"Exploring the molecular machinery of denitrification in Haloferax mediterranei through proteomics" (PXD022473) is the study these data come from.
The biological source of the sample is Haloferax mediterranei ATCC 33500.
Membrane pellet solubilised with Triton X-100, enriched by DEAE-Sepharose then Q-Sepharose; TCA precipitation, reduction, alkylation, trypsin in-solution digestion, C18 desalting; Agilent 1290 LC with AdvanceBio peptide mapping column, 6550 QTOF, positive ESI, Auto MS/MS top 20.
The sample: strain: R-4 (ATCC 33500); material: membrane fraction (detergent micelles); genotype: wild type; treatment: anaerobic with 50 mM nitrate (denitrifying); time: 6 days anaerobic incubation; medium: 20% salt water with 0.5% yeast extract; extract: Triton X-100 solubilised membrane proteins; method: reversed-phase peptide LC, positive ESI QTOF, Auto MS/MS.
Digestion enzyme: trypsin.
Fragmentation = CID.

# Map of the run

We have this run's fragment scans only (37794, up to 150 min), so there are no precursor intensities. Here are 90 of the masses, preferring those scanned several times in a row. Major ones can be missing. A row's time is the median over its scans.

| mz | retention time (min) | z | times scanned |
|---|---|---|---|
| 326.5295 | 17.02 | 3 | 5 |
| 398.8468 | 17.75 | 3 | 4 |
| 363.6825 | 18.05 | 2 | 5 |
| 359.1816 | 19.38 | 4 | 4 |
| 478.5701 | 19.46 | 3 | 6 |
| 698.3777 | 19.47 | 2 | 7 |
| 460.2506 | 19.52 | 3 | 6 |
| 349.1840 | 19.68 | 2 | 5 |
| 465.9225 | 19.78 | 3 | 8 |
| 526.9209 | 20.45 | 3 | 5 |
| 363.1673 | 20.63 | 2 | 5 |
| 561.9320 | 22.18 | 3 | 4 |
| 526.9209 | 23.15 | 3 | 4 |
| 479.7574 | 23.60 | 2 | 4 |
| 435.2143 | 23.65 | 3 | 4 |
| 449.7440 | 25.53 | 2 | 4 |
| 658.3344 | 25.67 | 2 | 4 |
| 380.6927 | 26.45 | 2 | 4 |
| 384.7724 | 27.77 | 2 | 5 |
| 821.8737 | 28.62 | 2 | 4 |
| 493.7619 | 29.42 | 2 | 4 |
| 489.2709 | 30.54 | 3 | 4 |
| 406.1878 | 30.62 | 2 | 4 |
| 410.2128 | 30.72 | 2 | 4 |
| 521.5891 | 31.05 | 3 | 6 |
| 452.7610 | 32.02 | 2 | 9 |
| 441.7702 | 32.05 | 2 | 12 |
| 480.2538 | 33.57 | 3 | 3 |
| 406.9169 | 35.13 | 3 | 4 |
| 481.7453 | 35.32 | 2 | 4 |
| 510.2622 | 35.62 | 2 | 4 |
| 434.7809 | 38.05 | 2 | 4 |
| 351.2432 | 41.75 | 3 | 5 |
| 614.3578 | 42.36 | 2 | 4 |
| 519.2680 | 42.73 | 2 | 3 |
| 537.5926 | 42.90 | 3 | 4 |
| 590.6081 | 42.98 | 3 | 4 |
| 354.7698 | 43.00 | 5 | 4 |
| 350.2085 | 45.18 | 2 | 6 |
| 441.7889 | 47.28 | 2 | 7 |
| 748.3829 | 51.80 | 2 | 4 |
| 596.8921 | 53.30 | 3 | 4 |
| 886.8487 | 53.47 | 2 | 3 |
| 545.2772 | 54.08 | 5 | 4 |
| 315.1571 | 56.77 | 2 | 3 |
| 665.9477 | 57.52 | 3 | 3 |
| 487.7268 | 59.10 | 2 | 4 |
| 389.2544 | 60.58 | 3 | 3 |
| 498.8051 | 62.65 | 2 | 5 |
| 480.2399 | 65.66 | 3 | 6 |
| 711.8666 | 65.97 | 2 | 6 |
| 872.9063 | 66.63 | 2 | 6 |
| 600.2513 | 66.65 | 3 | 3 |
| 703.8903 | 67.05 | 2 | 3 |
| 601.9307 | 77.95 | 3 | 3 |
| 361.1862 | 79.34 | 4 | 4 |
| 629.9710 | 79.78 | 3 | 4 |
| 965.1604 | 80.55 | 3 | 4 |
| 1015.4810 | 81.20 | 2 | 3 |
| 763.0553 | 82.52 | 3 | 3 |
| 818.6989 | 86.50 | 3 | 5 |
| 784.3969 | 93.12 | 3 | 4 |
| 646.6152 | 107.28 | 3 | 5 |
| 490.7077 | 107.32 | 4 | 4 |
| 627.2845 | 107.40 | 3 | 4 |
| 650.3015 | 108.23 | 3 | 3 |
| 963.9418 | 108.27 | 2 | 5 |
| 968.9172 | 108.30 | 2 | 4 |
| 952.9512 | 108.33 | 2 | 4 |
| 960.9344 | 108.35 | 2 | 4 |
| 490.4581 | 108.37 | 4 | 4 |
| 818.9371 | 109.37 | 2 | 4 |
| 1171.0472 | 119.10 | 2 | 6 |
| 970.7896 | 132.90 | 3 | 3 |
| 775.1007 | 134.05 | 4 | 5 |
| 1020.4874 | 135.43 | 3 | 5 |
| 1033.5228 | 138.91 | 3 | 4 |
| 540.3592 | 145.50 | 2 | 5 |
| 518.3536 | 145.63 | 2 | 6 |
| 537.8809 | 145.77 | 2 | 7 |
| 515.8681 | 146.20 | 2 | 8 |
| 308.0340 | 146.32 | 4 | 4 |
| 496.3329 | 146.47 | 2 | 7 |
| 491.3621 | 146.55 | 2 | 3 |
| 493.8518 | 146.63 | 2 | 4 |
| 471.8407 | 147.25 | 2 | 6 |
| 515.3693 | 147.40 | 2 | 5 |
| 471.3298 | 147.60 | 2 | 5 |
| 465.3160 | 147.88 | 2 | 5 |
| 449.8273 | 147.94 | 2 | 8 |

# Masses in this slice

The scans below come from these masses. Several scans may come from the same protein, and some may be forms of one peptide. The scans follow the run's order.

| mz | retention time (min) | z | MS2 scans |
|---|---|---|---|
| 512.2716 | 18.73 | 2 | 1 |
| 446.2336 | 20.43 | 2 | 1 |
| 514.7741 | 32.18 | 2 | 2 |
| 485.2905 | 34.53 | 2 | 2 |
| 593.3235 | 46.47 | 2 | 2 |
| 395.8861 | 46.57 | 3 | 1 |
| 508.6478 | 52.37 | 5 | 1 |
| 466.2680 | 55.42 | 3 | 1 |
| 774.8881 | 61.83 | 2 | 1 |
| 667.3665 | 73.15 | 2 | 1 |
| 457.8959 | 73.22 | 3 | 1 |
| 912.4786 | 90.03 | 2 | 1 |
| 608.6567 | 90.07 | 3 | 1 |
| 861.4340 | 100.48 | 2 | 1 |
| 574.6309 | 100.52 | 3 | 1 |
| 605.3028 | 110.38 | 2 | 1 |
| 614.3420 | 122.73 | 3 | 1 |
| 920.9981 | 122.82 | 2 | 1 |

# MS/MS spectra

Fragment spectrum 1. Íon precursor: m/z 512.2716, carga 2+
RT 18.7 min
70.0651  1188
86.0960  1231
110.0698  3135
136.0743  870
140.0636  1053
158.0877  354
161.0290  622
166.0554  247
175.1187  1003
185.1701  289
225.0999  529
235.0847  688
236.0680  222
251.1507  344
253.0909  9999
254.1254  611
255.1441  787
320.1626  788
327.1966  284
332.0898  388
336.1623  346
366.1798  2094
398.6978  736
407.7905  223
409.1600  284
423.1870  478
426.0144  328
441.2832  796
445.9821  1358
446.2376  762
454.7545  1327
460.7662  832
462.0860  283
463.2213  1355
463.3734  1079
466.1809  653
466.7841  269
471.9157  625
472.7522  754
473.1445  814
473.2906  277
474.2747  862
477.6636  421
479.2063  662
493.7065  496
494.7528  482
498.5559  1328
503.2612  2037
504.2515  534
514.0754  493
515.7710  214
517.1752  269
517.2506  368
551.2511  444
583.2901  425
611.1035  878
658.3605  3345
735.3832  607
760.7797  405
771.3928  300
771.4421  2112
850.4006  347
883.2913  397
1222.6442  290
Labelled peaks: 175.1187 [y_1]; 473.2906 [y_4]; 658.3605 [y_6]; 771.4421 [y_7]; 454.7545 [y_8 2+]; 253.0909 [b_2]; 366.1798 [b_3]; 551.2511 [b_5]; 735.3832 [b_7]; 446.2376 [y_8-NH3 2+]; 235.0847 [b_2-H2O]; 225.0999 [a_2]; 503.2612 [parent-H2O 2+]; 251.1507 [internal HL]; 86.0960 [imm L/I]; 110.0698 [imm H]
Potential peptides:
- DHLGQAINR (high)

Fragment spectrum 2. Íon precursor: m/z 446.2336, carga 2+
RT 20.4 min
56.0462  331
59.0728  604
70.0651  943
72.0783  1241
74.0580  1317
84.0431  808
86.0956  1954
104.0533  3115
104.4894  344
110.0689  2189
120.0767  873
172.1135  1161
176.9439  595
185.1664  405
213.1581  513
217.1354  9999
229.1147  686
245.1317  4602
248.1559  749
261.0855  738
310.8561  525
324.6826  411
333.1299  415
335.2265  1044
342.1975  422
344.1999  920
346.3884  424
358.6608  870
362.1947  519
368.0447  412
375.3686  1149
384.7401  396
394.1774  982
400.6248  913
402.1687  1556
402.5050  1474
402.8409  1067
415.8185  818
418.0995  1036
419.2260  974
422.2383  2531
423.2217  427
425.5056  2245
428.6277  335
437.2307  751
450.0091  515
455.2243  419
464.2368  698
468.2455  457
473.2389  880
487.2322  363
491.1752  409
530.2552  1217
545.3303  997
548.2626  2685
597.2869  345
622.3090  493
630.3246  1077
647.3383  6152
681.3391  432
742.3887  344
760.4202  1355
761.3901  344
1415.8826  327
Labelled peaks: 248.1559 [y_2]; 419.2260 [y_4]; 548.2626 [y_5]; 647.3383 [y_6]; 760.4202 [y_7]; 245.1317 [b_2]; 344.1999 [b_3]; 473.2389 [b_4]; 530.2552 [b_5]; 455.2243 [b_4-H2O]; 217.1354 [a_2]; 437.2307 [parent-H2O 2+]; 185.1664 [internal LV-CO]; 213.1581 [internal LV]; 72.0783 [imm V]; 84.0431 [imm E-H2O]; 86.0956 [imm L/I]; 104.0533 [imm M]
Potential peptides:
- MLVEGNTK (high)

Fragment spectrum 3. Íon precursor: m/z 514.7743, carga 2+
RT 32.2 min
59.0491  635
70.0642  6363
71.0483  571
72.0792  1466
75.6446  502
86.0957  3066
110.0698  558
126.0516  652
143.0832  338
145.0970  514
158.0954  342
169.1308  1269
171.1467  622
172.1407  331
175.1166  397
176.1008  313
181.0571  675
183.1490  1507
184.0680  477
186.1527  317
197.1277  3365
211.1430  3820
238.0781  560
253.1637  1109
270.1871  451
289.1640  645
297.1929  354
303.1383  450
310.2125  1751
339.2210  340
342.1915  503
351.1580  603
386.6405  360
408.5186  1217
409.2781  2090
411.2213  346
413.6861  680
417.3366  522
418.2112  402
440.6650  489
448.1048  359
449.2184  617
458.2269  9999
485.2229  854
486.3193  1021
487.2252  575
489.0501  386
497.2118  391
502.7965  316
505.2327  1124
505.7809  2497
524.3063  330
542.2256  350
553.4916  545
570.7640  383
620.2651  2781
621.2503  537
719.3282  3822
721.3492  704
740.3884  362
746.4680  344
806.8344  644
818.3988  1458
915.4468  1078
Labelled peaks: 175.1166 [y_1]; 289.1640 [y_2]; 418.2112 [y_3]; 505.2327 [y_4]; 620.2651 [y_5]; 719.3282 [y_6]; 818.3988 [y_7]; 915.4468 [y_8]; 458.2269 [y_8 2+]; 211.1430 [b_2]; 310.2125 [b_3]; 409.2781 [b_4]; 524.3063 [b_5]; 740.3884 [b_7]; 158.0954 [y_1-NH3]; 487.2252 [y_4-H2O]; 351.1580 [y_6-H2O 2+]; 449.2184 [y_8-H2O 2+]; 183.1490 [a_2]; 197.1277 [internal PV]; 411.2213 [internal PVVD]; 70.0642 [imm P]; 72.0792 [imm V]; 86.0957 [imm L/I]
Potential peptides:
- LPVVDSENR (high)

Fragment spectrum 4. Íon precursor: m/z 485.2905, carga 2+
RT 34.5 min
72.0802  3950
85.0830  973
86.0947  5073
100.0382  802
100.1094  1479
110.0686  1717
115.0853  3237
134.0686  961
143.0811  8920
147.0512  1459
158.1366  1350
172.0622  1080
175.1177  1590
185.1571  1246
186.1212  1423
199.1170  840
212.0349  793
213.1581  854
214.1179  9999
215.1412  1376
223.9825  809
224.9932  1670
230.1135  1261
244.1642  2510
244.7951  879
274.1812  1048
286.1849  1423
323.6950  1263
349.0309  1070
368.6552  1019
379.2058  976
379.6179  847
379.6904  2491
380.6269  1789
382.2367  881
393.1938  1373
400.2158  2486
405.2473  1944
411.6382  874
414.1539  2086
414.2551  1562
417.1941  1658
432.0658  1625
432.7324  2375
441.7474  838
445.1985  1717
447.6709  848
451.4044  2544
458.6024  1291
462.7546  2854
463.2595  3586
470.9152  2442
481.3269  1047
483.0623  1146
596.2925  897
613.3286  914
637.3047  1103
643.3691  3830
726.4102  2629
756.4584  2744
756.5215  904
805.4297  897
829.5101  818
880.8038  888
Labelled peaks: 244.1642 [y_2]; 643.3691 [y_6]; 756.4584 [y_7]; 414.2551 [y_8 2+]; 143.0811 [b_2]; 214.1179 [b_3]; 726.4102 [b_8]; 405.2473 [y_8-H2O 2+]; 115.0853 [a_2]; 186.1212 [a_3]; 230.1135 [internal TQ]; 400.2158 [internal TQAV]; 72.0802 [imm V]; 86.0947 [imm L/I]
Potential peptides:
- AAALTQAVPK (fairly high)

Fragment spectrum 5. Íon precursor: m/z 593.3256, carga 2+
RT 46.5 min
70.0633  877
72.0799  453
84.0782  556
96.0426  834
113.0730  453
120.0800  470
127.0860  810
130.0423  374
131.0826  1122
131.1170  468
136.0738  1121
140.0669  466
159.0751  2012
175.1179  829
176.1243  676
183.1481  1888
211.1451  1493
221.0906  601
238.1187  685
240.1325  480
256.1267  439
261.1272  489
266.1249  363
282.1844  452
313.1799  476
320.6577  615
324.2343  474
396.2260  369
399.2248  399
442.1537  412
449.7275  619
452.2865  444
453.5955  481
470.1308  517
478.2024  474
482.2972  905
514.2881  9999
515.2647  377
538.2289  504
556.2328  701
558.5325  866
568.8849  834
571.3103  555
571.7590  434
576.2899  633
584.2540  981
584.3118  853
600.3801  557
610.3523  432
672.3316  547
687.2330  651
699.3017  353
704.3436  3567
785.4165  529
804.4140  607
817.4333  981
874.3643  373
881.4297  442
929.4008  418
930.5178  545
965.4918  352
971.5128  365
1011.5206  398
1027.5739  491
Labelled peaks: 175.1179 [y_1]; 576.2899 [y_4]; 704.3436 [y_5]; 817.4333 [y_6]; 930.5178 [y_7]; 1027.5739 [y_8]; 514.2881 [y_8 2+]; 159.0751 [b_2]; 256.1267 [b_3]; 482.2972 [b_5]; 610.3523 [b_6]; 1011.5206 [b_9]; 238.1187 [b_3-H2O]; 881.4297 [b_8-NH3]; 131.0826 [a_2]; 584.3118 [parent-H2O 2+]; 183.1481 [internal PL-CO]; 211.1451 [internal PL]; 452.2865 [internal PLIQ]; 515.2647 [internal LIQC(cam)]; 70.0633 [imm P]
Potential peptides:
- GTPLIQC(cam)QIR (high)

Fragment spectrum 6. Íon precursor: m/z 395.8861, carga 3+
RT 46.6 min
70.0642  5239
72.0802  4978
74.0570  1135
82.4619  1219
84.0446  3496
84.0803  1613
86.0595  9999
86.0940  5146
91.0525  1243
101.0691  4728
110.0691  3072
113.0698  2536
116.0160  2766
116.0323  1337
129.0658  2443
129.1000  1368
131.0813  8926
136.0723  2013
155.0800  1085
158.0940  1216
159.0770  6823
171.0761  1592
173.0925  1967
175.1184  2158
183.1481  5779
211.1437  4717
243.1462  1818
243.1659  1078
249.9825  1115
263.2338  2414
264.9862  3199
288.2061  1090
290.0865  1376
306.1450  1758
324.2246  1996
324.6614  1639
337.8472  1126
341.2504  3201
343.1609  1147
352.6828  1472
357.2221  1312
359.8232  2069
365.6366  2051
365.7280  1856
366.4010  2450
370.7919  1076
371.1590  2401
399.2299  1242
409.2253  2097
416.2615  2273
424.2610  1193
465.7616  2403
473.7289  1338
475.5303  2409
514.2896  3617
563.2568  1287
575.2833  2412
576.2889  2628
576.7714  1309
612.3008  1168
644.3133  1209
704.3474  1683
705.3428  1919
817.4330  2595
Same neutral mass as scan 5, at another charge and at about the same time. The peaks in common include scan 5's b_2, y_1, y_4, y_5, y_6 and y_8 2+.
Labelled peaks: 175.1184 [y_1]; 288.2061 [y_2]; 416.2615 [y_3]; 576.2889 [y_4]; 704.3474 [y_5]; 352.6828 [y_5 2+]; 817.4330 [y_6]; 409.2253 [y_6 2+]; 465.7616 [y_7 2+]; 514.2896 [y_8 2+]; 159.0770 [b_2]; 158.0940 [y_1-NH3]; 399.2299 [y_3-NH3]; 131.0813 [a_2]; 70.0642 [imm P]; 84.0446 [imm Q-NH3]; 86.0940 [imm L/I]
Potential peptides:
- GTPLIQC(cam)QIR (high)

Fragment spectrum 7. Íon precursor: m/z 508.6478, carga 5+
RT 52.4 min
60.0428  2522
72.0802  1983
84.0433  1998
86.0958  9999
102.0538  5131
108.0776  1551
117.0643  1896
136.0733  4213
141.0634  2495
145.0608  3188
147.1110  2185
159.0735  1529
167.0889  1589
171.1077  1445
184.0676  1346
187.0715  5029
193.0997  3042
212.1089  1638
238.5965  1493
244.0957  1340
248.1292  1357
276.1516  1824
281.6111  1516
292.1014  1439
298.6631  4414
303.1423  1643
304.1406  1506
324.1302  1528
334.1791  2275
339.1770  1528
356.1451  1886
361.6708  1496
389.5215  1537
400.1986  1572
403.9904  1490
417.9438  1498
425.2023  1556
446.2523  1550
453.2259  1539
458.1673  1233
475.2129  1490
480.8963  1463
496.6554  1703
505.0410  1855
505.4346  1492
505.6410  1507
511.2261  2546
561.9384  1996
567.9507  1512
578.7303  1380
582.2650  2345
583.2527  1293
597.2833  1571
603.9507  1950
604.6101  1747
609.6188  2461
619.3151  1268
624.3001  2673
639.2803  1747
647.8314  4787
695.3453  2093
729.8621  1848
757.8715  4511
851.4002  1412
Labelled peaks: 147.1110 [y_1]; 446.2523 [y_4]; 619.3151 [y_11 2+]; 647.8314 [y_12 2+]; 757.8715 [y_14 2+]; 511.2261 [b_5]; 624.3001 [b_6]; 695.3453 [b_7]; 304.1406 [b_6-NH3 2+]; 339.1770 [b_7-H2O 2+]; 505.0410 [parent-H2O 5+]; 60.0428 [imm S]; 72.0802 [imm V]; 84.0433 [imm E-H2O]; 86.0958 [imm L/I]; 102.0538 [imm E]; 136.0733 [imm Y]
Potential peptides:
- TSHGQLAGSGEGYGAEHAFHVALDK (fairly high)

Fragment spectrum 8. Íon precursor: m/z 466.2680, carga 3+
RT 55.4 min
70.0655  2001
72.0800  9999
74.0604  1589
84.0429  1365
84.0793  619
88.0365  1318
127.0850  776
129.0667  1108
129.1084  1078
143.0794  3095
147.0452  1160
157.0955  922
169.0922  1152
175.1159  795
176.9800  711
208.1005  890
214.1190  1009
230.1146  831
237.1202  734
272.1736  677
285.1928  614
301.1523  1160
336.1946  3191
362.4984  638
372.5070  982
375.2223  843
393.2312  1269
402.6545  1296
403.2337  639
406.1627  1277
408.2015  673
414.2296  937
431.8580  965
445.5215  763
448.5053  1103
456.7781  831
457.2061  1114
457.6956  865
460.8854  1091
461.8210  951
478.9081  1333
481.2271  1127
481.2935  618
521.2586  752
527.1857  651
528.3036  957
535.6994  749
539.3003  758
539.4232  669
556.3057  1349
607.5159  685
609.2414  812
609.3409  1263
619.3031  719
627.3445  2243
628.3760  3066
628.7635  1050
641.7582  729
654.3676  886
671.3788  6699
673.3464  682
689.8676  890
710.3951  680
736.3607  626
Relative to scan 4, this peptide measures about 427.22 Da heavier. The peaks in common include that scan's b_2 and b_3. Moved by the same mass: scan 4's y_2 to 671.3788 (y_5 here).
Labelled peaks: 175.1159 [y_1]; 403.2337 [y_3]; 671.3788 [y_5]; 336.1946 [y_5 2+]; 143.0794 [b_2]; 214.1190 [b_3]; 556.3057 [b_6]; 627.3445 [b_7]; 654.3676 [y_5-NH3]; 609.3409 [b_7-H2O]; 414.2296 [internal ALTQ]; 70.0655 [imm P]; 72.0800 [imm V]; 74.0604 [imm T]; 84.0429 [imm Q-NH3]
Potential peptides:
- AAALTQAVPK(carb)IDR (fairly high)

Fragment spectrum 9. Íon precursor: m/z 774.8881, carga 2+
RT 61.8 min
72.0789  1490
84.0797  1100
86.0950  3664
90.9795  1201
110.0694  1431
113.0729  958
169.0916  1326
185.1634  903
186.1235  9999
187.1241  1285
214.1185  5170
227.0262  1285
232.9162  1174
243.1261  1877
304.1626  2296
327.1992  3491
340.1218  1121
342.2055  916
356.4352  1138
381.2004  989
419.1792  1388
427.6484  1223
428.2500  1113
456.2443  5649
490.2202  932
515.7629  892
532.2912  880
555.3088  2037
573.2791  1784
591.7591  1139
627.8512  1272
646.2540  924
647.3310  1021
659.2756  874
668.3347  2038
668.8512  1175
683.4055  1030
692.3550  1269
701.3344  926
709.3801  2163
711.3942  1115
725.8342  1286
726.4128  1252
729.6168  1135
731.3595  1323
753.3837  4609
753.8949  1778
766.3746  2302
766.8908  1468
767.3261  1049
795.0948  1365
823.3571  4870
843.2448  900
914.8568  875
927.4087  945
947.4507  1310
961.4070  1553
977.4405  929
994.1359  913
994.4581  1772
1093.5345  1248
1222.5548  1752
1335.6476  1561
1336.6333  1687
Labelled peaks: 304.1626 [y_2]; 490.2202 [y_4]; 823.3571 [y_7]; 994.4581 [y_8]; 1093.5345 [y_9]; 1222.5548 [y_10]; 1335.6476 [y_11]; 668.3347 [y_11 2+]; 214.1185 [b_2]; 327.1992 [b_3]; 456.2443 [b_4]; 555.3088 [b_5]; 726.4128 [b_6]; 977.4405 [y_8-NH3]; 709.3801 [b_6-NH3]; 186.1235 [a_2]; 428.2500 [a_4]; 766.3746 [parent-NH3 2+]; 72.0789 [imm V]; 86.0950 [imm L/I]
Potential peptides:
- NVLEVK(carb)GFEADER (fairly high)

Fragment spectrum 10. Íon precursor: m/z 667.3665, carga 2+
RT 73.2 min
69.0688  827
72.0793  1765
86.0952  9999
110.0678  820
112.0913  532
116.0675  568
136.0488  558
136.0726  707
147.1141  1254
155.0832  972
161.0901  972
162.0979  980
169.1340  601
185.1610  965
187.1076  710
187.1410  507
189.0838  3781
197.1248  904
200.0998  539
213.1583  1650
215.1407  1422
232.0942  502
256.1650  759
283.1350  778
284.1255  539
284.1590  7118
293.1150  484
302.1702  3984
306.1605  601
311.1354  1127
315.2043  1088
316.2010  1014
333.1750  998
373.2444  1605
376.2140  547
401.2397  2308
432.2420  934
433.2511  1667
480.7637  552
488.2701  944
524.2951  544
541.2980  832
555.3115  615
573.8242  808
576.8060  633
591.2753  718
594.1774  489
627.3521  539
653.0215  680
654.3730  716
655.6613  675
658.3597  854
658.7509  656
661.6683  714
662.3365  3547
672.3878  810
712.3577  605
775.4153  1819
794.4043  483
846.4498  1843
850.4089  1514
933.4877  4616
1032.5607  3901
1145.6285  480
Labelled peaks: 147.1141 [y_1]; 333.1750 [y_3]; 432.2420 [y_4]; 662.3365 [y_6]; 775.4153 [y_7]; 846.4498 [y_8]; 933.4877 [y_9]; 1032.5607 [y_10]; 1145.6285 [y_11]; 189.0838 [b_2]; 302.1702 [b_3]; 401.2397 [b_4]; 488.2701 [b_5]; 672.3878 [b_7]; 284.1590 [b_3-H2O]; 541.2980 [b_6-H2O]; 654.3730 [b_7-H2O]; 161.0901 [a_2]; 373.2444 [a_4]; 658.3597 [parent-H2O 2+]; 187.1076 [internal VS]; 213.1583 [internal IV]; 72.0793 [imm V]; 86.0952 [imm L/I]
Potential peptides:
- STIVSAITEVADK (high)

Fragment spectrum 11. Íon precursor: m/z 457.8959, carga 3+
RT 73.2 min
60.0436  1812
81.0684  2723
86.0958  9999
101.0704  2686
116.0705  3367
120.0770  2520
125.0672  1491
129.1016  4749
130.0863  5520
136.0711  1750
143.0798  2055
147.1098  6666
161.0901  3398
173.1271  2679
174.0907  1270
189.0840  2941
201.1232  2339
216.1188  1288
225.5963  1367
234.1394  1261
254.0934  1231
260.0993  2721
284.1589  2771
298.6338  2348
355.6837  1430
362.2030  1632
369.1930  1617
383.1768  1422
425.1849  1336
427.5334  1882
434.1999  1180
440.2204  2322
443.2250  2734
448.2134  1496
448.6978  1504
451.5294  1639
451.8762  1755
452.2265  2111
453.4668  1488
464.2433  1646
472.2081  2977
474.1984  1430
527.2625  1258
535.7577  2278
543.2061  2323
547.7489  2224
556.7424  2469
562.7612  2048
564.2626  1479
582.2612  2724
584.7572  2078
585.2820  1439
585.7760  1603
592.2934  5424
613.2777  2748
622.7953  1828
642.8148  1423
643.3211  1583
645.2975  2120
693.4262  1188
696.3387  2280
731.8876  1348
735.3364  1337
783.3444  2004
Labelled peaks: none
Potential peptides: no reliable match

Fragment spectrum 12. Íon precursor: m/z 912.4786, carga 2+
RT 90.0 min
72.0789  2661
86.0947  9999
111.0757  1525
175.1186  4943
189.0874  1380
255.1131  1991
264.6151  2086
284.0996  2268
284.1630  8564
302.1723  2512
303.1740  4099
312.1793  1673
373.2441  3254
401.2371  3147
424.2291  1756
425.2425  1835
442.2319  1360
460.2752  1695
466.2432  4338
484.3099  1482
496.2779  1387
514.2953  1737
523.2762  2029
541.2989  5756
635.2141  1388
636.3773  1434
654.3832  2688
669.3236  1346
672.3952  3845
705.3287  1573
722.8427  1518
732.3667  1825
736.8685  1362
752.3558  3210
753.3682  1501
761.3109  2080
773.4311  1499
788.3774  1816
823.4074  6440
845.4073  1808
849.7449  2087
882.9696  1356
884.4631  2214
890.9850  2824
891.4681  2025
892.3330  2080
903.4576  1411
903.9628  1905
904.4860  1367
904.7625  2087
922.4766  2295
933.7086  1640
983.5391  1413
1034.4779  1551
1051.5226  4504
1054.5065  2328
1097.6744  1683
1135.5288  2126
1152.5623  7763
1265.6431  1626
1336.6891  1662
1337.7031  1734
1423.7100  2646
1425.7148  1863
Relative to scan 10, this peptide measures about 490.22 Da heavier. Recurring here: scan 10's b_2, b_3, b_4 and b_7. Shifted by that mass: scan 10's y_3 to 823.4074 (y_6 here), y_4 to 922.4766 (y_7 here), y_6 to 1152.5623 (y_9 here), y_7 to 1265.6431 (y_10 here), y_8 to 1336.6891 (y_11 here).
Labelled peaks: 175.1186 [y_1]; 303.1740 [y_2]; 466.2432 [y_3]; 752.3558 [y_5]; 823.4074 [y_6]; 922.4766 [y_7]; 1051.5226 [y_8]; 1152.5623 [y_9]; 1265.6431 [y_10]; 1336.6891 [y_11]; 1423.7100 [y_12]; 189.0874 [b_2]; 302.1723 [b_3]; 401.2371 [b_4]; 672.3952 [b_7]; 773.4311 [b_8]; 1034.4779 [y_8-NH3]; 1135.5288 [y_9-NH3]; 284.1630 [b_3-H2O]; 541.2989 [b_6-H2O]; 654.3832 [b_7-H2O]; 884.4631 [b_9-H2O]; 983.5391 [b_10-H2O]; 373.2441 [a_4]; 903.4576 [parent-H2O 2+]; 903.9628 [parent-NH3 2+]; 72.0789 [imm V]; 86.0947 [imm L/I]; 1337.7031 [y_11 isotope]
Potential peptides:
- STIVSAITEVADK(carb)YQR (fairly high)

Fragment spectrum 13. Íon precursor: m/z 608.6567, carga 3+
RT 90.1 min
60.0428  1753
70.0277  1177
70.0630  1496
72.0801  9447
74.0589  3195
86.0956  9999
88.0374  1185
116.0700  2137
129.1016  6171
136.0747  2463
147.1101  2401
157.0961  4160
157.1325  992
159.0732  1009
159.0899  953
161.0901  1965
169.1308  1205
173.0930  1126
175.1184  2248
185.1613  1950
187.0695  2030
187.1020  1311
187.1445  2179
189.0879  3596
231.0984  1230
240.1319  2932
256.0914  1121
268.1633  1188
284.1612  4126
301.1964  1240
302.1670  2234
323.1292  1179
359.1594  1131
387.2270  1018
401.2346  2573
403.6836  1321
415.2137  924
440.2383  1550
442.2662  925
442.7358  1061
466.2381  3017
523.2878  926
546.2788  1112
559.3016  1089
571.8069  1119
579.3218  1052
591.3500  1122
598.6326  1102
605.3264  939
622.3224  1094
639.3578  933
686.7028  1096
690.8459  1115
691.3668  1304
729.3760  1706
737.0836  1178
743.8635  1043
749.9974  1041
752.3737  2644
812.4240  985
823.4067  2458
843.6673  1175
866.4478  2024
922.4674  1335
The same neutral mass as scan 12, in a different charge state and at about the same time. Shared peaks include that scan's b_2, b_3, b_4, y_1, y_3, y_5, y_6 and y_7.
Labelled peaks: 175.1184 [y_1]; 466.2381 [y_3]; 752.3737 [y_5]; 823.4067 [y_6]; 922.4674 [y_7]; 189.0879 [b_2]; 302.1670 [b_3]; 401.2346 [b_4]; 559.3016 [b_6]; 403.6836 [y_6-NH3 2+]; 284.1612 [b_3-H2O]; 161.0901 [a_2]; 415.2137 [internal AITE]; 60.0428 [imm S]; 72.0801 [imm V]; 74.0589 [imm T]; 86.0956 [imm L/I]; 88.0374 [imm D]; 136.0747 [imm Y]
Potential peptides:
- STIVSAITEVADK(carb)YQR (fairly high)

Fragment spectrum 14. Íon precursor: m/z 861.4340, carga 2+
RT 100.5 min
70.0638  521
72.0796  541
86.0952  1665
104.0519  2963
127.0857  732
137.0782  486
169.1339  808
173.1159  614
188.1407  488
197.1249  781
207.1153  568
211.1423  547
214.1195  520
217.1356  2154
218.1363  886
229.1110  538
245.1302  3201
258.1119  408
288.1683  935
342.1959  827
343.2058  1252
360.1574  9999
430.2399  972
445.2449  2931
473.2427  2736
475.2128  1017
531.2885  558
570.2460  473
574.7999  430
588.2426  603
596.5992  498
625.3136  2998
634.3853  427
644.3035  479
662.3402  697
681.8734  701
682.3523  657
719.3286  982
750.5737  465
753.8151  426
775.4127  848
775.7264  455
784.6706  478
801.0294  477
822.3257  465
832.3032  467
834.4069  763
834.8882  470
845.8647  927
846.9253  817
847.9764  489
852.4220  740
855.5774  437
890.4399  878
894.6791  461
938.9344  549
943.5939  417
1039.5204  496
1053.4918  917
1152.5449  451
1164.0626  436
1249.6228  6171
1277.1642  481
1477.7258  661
Labelled peaks: 343.2058 [y_3]; 430.2399 [y_4]; 531.2885 [y_5]; 775.4127 [y_7]; 890.4399 [y_8]; 1053.4918 [y_9]; 1249.6228 [y_11]; 625.3136 [y_11 2+]; 1477.7258 [y_13]; 245.1302 [b_2]; 360.1574 [b_3]; 473.2427 [b_4]; 217.1356 [a_2]; 445.2449 [a_4]; 852.4220 [parent-H2O 2+]; 211.1423 [internal LP]; 70.0638 [imm P]; 72.0796 [imm V]; 86.0952 [imm L/I]; 104.0519 [imm M]
Potential peptides:
- MLDLPVYDLMTSPAR (high)

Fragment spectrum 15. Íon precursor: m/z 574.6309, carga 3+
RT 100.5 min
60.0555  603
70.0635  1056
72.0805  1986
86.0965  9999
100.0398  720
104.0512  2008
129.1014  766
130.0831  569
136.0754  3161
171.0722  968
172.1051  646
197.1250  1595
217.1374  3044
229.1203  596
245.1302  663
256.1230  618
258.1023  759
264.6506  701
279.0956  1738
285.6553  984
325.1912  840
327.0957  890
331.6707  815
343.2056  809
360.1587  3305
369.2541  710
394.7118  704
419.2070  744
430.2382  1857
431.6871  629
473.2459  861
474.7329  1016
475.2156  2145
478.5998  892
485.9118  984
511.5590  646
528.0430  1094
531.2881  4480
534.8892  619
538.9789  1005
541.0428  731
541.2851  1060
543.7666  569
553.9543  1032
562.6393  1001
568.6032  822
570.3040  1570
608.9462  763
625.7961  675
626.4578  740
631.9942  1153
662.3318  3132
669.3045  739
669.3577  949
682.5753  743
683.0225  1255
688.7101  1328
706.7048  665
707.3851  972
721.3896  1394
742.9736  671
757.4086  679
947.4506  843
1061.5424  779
The same neutral mass as scan 14, at another charge and at about the same time. The peaks in common include that scan's b_2, b_3, b_4, y_3, y_4 and y_5.
Labelled peaks: 343.2056 [y_3]; 172.1051 [y_3 2+]; 430.2382 [y_4]; 531.2881 [y_5]; 662.3318 [y_6]; 331.6707 [y_6 2+]; 245.1302 [b_2]; 360.1587 [b_3]; 473.2459 [b_4]; 570.3040 [b_5]; 669.3577 [b_6]; 947.4506 [b_8]; 757.4086 [y_7-H2O]; 217.1374 [a_2]; 279.0956 [internal YD]; 475.2156 [internal PVYD]; 70.0635 [imm P]; 72.0805 [imm V]; 86.0965 [imm L/I]; 104.0512 [imm M]; 136.0754 [imm Y]
Potential peptides:
- MLDLPVYDLMTSPAR (high)

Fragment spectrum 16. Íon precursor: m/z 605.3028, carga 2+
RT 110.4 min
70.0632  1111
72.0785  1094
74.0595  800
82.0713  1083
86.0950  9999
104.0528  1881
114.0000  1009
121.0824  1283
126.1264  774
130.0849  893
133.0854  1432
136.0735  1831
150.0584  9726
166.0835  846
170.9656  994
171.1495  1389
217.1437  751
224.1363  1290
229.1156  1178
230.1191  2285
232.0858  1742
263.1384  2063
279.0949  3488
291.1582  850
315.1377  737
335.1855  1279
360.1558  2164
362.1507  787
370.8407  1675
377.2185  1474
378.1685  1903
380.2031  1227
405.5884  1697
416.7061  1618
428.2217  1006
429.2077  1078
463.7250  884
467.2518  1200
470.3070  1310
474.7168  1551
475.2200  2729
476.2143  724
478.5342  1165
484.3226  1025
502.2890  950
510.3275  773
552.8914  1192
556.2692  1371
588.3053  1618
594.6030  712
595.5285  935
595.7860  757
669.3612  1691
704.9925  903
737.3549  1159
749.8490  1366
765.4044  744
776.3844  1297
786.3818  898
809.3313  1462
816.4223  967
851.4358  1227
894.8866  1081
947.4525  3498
Compared with scan 14, the neutral mass is about 512.26 Da lighter. The peaks in common include scan 14's b_3. Moved by the same mass: that scan's y_8 to 378.1685 (y_3 here), y_11 to 737.3549 (y_6 here).
Labelled peaks: 150.0584 [y_1]; 263.1384 [y_2]; 378.1685 [y_3]; 737.3549 [y_6]; 360.1558 [b_3]; 669.3612 [b_6]; 947.4525 [b_8]; 475.2200 [internal PVYD]; 588.3053 [internal PVYDL]; 70.0632 [imm P]; 72.0785 [imm V]; 86.0950 [imm L/I]; 104.0528 [imm M]; 136.0735 [imm Y]
Potential peptides:
- MLDLPVYDLM (high)

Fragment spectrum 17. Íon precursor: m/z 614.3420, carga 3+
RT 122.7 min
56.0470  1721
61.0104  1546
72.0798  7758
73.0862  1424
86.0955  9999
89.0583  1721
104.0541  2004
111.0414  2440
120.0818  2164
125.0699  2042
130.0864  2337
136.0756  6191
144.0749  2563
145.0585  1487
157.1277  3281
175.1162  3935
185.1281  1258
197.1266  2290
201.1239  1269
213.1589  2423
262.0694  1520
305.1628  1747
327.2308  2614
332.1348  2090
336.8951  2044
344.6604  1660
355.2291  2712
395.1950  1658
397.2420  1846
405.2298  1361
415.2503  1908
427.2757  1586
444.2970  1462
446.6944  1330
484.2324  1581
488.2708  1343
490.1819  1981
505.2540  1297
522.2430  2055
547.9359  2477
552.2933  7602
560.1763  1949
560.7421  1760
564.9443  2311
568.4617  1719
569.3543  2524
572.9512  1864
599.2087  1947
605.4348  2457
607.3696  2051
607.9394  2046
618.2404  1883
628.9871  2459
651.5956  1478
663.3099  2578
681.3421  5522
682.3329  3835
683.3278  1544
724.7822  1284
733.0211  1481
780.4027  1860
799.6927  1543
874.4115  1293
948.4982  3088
Labelled peaks: 175.1162 [y_1]; 405.2298 [y_3]; 552.2933 [y_4]; 681.3421 [y_5]; 780.4027 [y_6]; 185.1281 [b_2]; 355.2291 [b_4]; 569.3543 [b_6]; 948.4982 [b_9]; 72.0798 [imm V]; 86.0955 [imm L/I]; 104.0541 [imm M]; 120.0818 [imm F]; 136.0756 [imm Y]
Potential peptides:
- LAGILTTYDLVEFMVR (fairly high)

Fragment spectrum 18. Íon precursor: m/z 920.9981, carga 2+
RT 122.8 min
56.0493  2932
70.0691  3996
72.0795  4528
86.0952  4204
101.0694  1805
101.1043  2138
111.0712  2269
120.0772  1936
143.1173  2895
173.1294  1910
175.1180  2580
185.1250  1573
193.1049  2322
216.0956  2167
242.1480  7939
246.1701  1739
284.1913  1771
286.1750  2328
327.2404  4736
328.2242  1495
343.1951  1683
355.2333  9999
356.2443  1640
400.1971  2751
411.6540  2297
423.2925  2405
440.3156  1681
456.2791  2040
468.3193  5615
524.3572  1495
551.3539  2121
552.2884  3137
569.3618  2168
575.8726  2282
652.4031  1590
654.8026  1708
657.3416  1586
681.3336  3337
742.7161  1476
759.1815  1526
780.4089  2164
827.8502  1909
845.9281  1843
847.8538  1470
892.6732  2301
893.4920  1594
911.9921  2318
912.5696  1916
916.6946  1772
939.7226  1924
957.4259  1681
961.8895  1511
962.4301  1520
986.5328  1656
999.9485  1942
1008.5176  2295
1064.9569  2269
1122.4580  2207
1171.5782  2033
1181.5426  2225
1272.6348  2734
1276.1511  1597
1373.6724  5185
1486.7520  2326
The same neutral mass as scan 17, at another charge and at about the same time. The peaks in common include scan 17's b_2, b_4, b_6, y_1, y_4, y_5 and y_6.
Labelled peaks: 175.1180 [y_1]; 552.2884 [y_4]; 681.3336 [y_5]; 780.4089 [y_6]; 893.4920 [y_7]; 1008.5176 [y_8]; 1171.5782 [y_9]; 1272.6348 [y_10]; 1373.6724 [y_11]; 1486.7520 [y_12]; 185.1250 [b_2]; 242.1480 [b_3]; 355.2333 [b_4]; 468.3193 [b_5]; 569.3618 [b_6]; 551.3539 [b_6-H2O]; 652.4031 [b_7-H2O]; 327.2404 [a_4]; 911.9921 [parent-H2O 2+]; 328.2242 [internal ILT]; 72.0795 [imm V]; 86.0952 [imm L/I]
Potential peptides:
- LAGILTTYDLVEFMVR (high)

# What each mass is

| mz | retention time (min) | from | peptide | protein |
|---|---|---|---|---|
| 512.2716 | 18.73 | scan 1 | DHLGQAINR | cbs |
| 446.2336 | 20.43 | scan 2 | MLVEGNTK | cbs |
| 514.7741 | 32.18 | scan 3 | LPVVDSENR | cbs |
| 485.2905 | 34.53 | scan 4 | AAALTQAVPK | cbs |
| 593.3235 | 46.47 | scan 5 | GTPLIQC(cam)QIR | cbs |
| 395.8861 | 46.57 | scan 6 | GTPLIQC(cam)QIR | cbs |
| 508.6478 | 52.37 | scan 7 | TSHGQLAGSGEGYGAEHAFHVALDK | cbs |
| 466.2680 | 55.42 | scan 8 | AAALTQAVPK(carb)IDR | cbs |
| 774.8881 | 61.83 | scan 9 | NVLEVK(carb)GFEADER | cbs |
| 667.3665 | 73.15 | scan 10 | STIVSAITEVADK | cbs |
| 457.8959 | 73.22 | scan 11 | no label | - |
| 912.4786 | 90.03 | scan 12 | STIVSAITEVADK(carb)YQR | cbs |
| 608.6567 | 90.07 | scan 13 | STIVSAITEVADK(carb)YQR | cbs |
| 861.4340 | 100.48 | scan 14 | MLDLPVYDLMTSPAR | cbs |
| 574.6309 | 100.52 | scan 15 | MLDLPVYDLMTSPAR | cbs |
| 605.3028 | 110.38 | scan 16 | MLDLPVYDLM | cbs |
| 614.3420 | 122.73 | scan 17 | LAGILTTYDLVEFMVR | cbs |
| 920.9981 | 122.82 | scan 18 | LAGILTTYDLVEFMVR | cbs |

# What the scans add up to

- Scans 1, 2, 3, 4, 5, 6, 7, 8, 9, 10, 12, 13, 14, 15, 16, 17 and 18: 13 peptides of CBS domain-containing protein (cbs, I3R769). These scans cover residues 63-75, 85-92, 139-147, 156-180, 197-211, 282-297, 316-325, 328-352 and 356-368 of its 380 residues.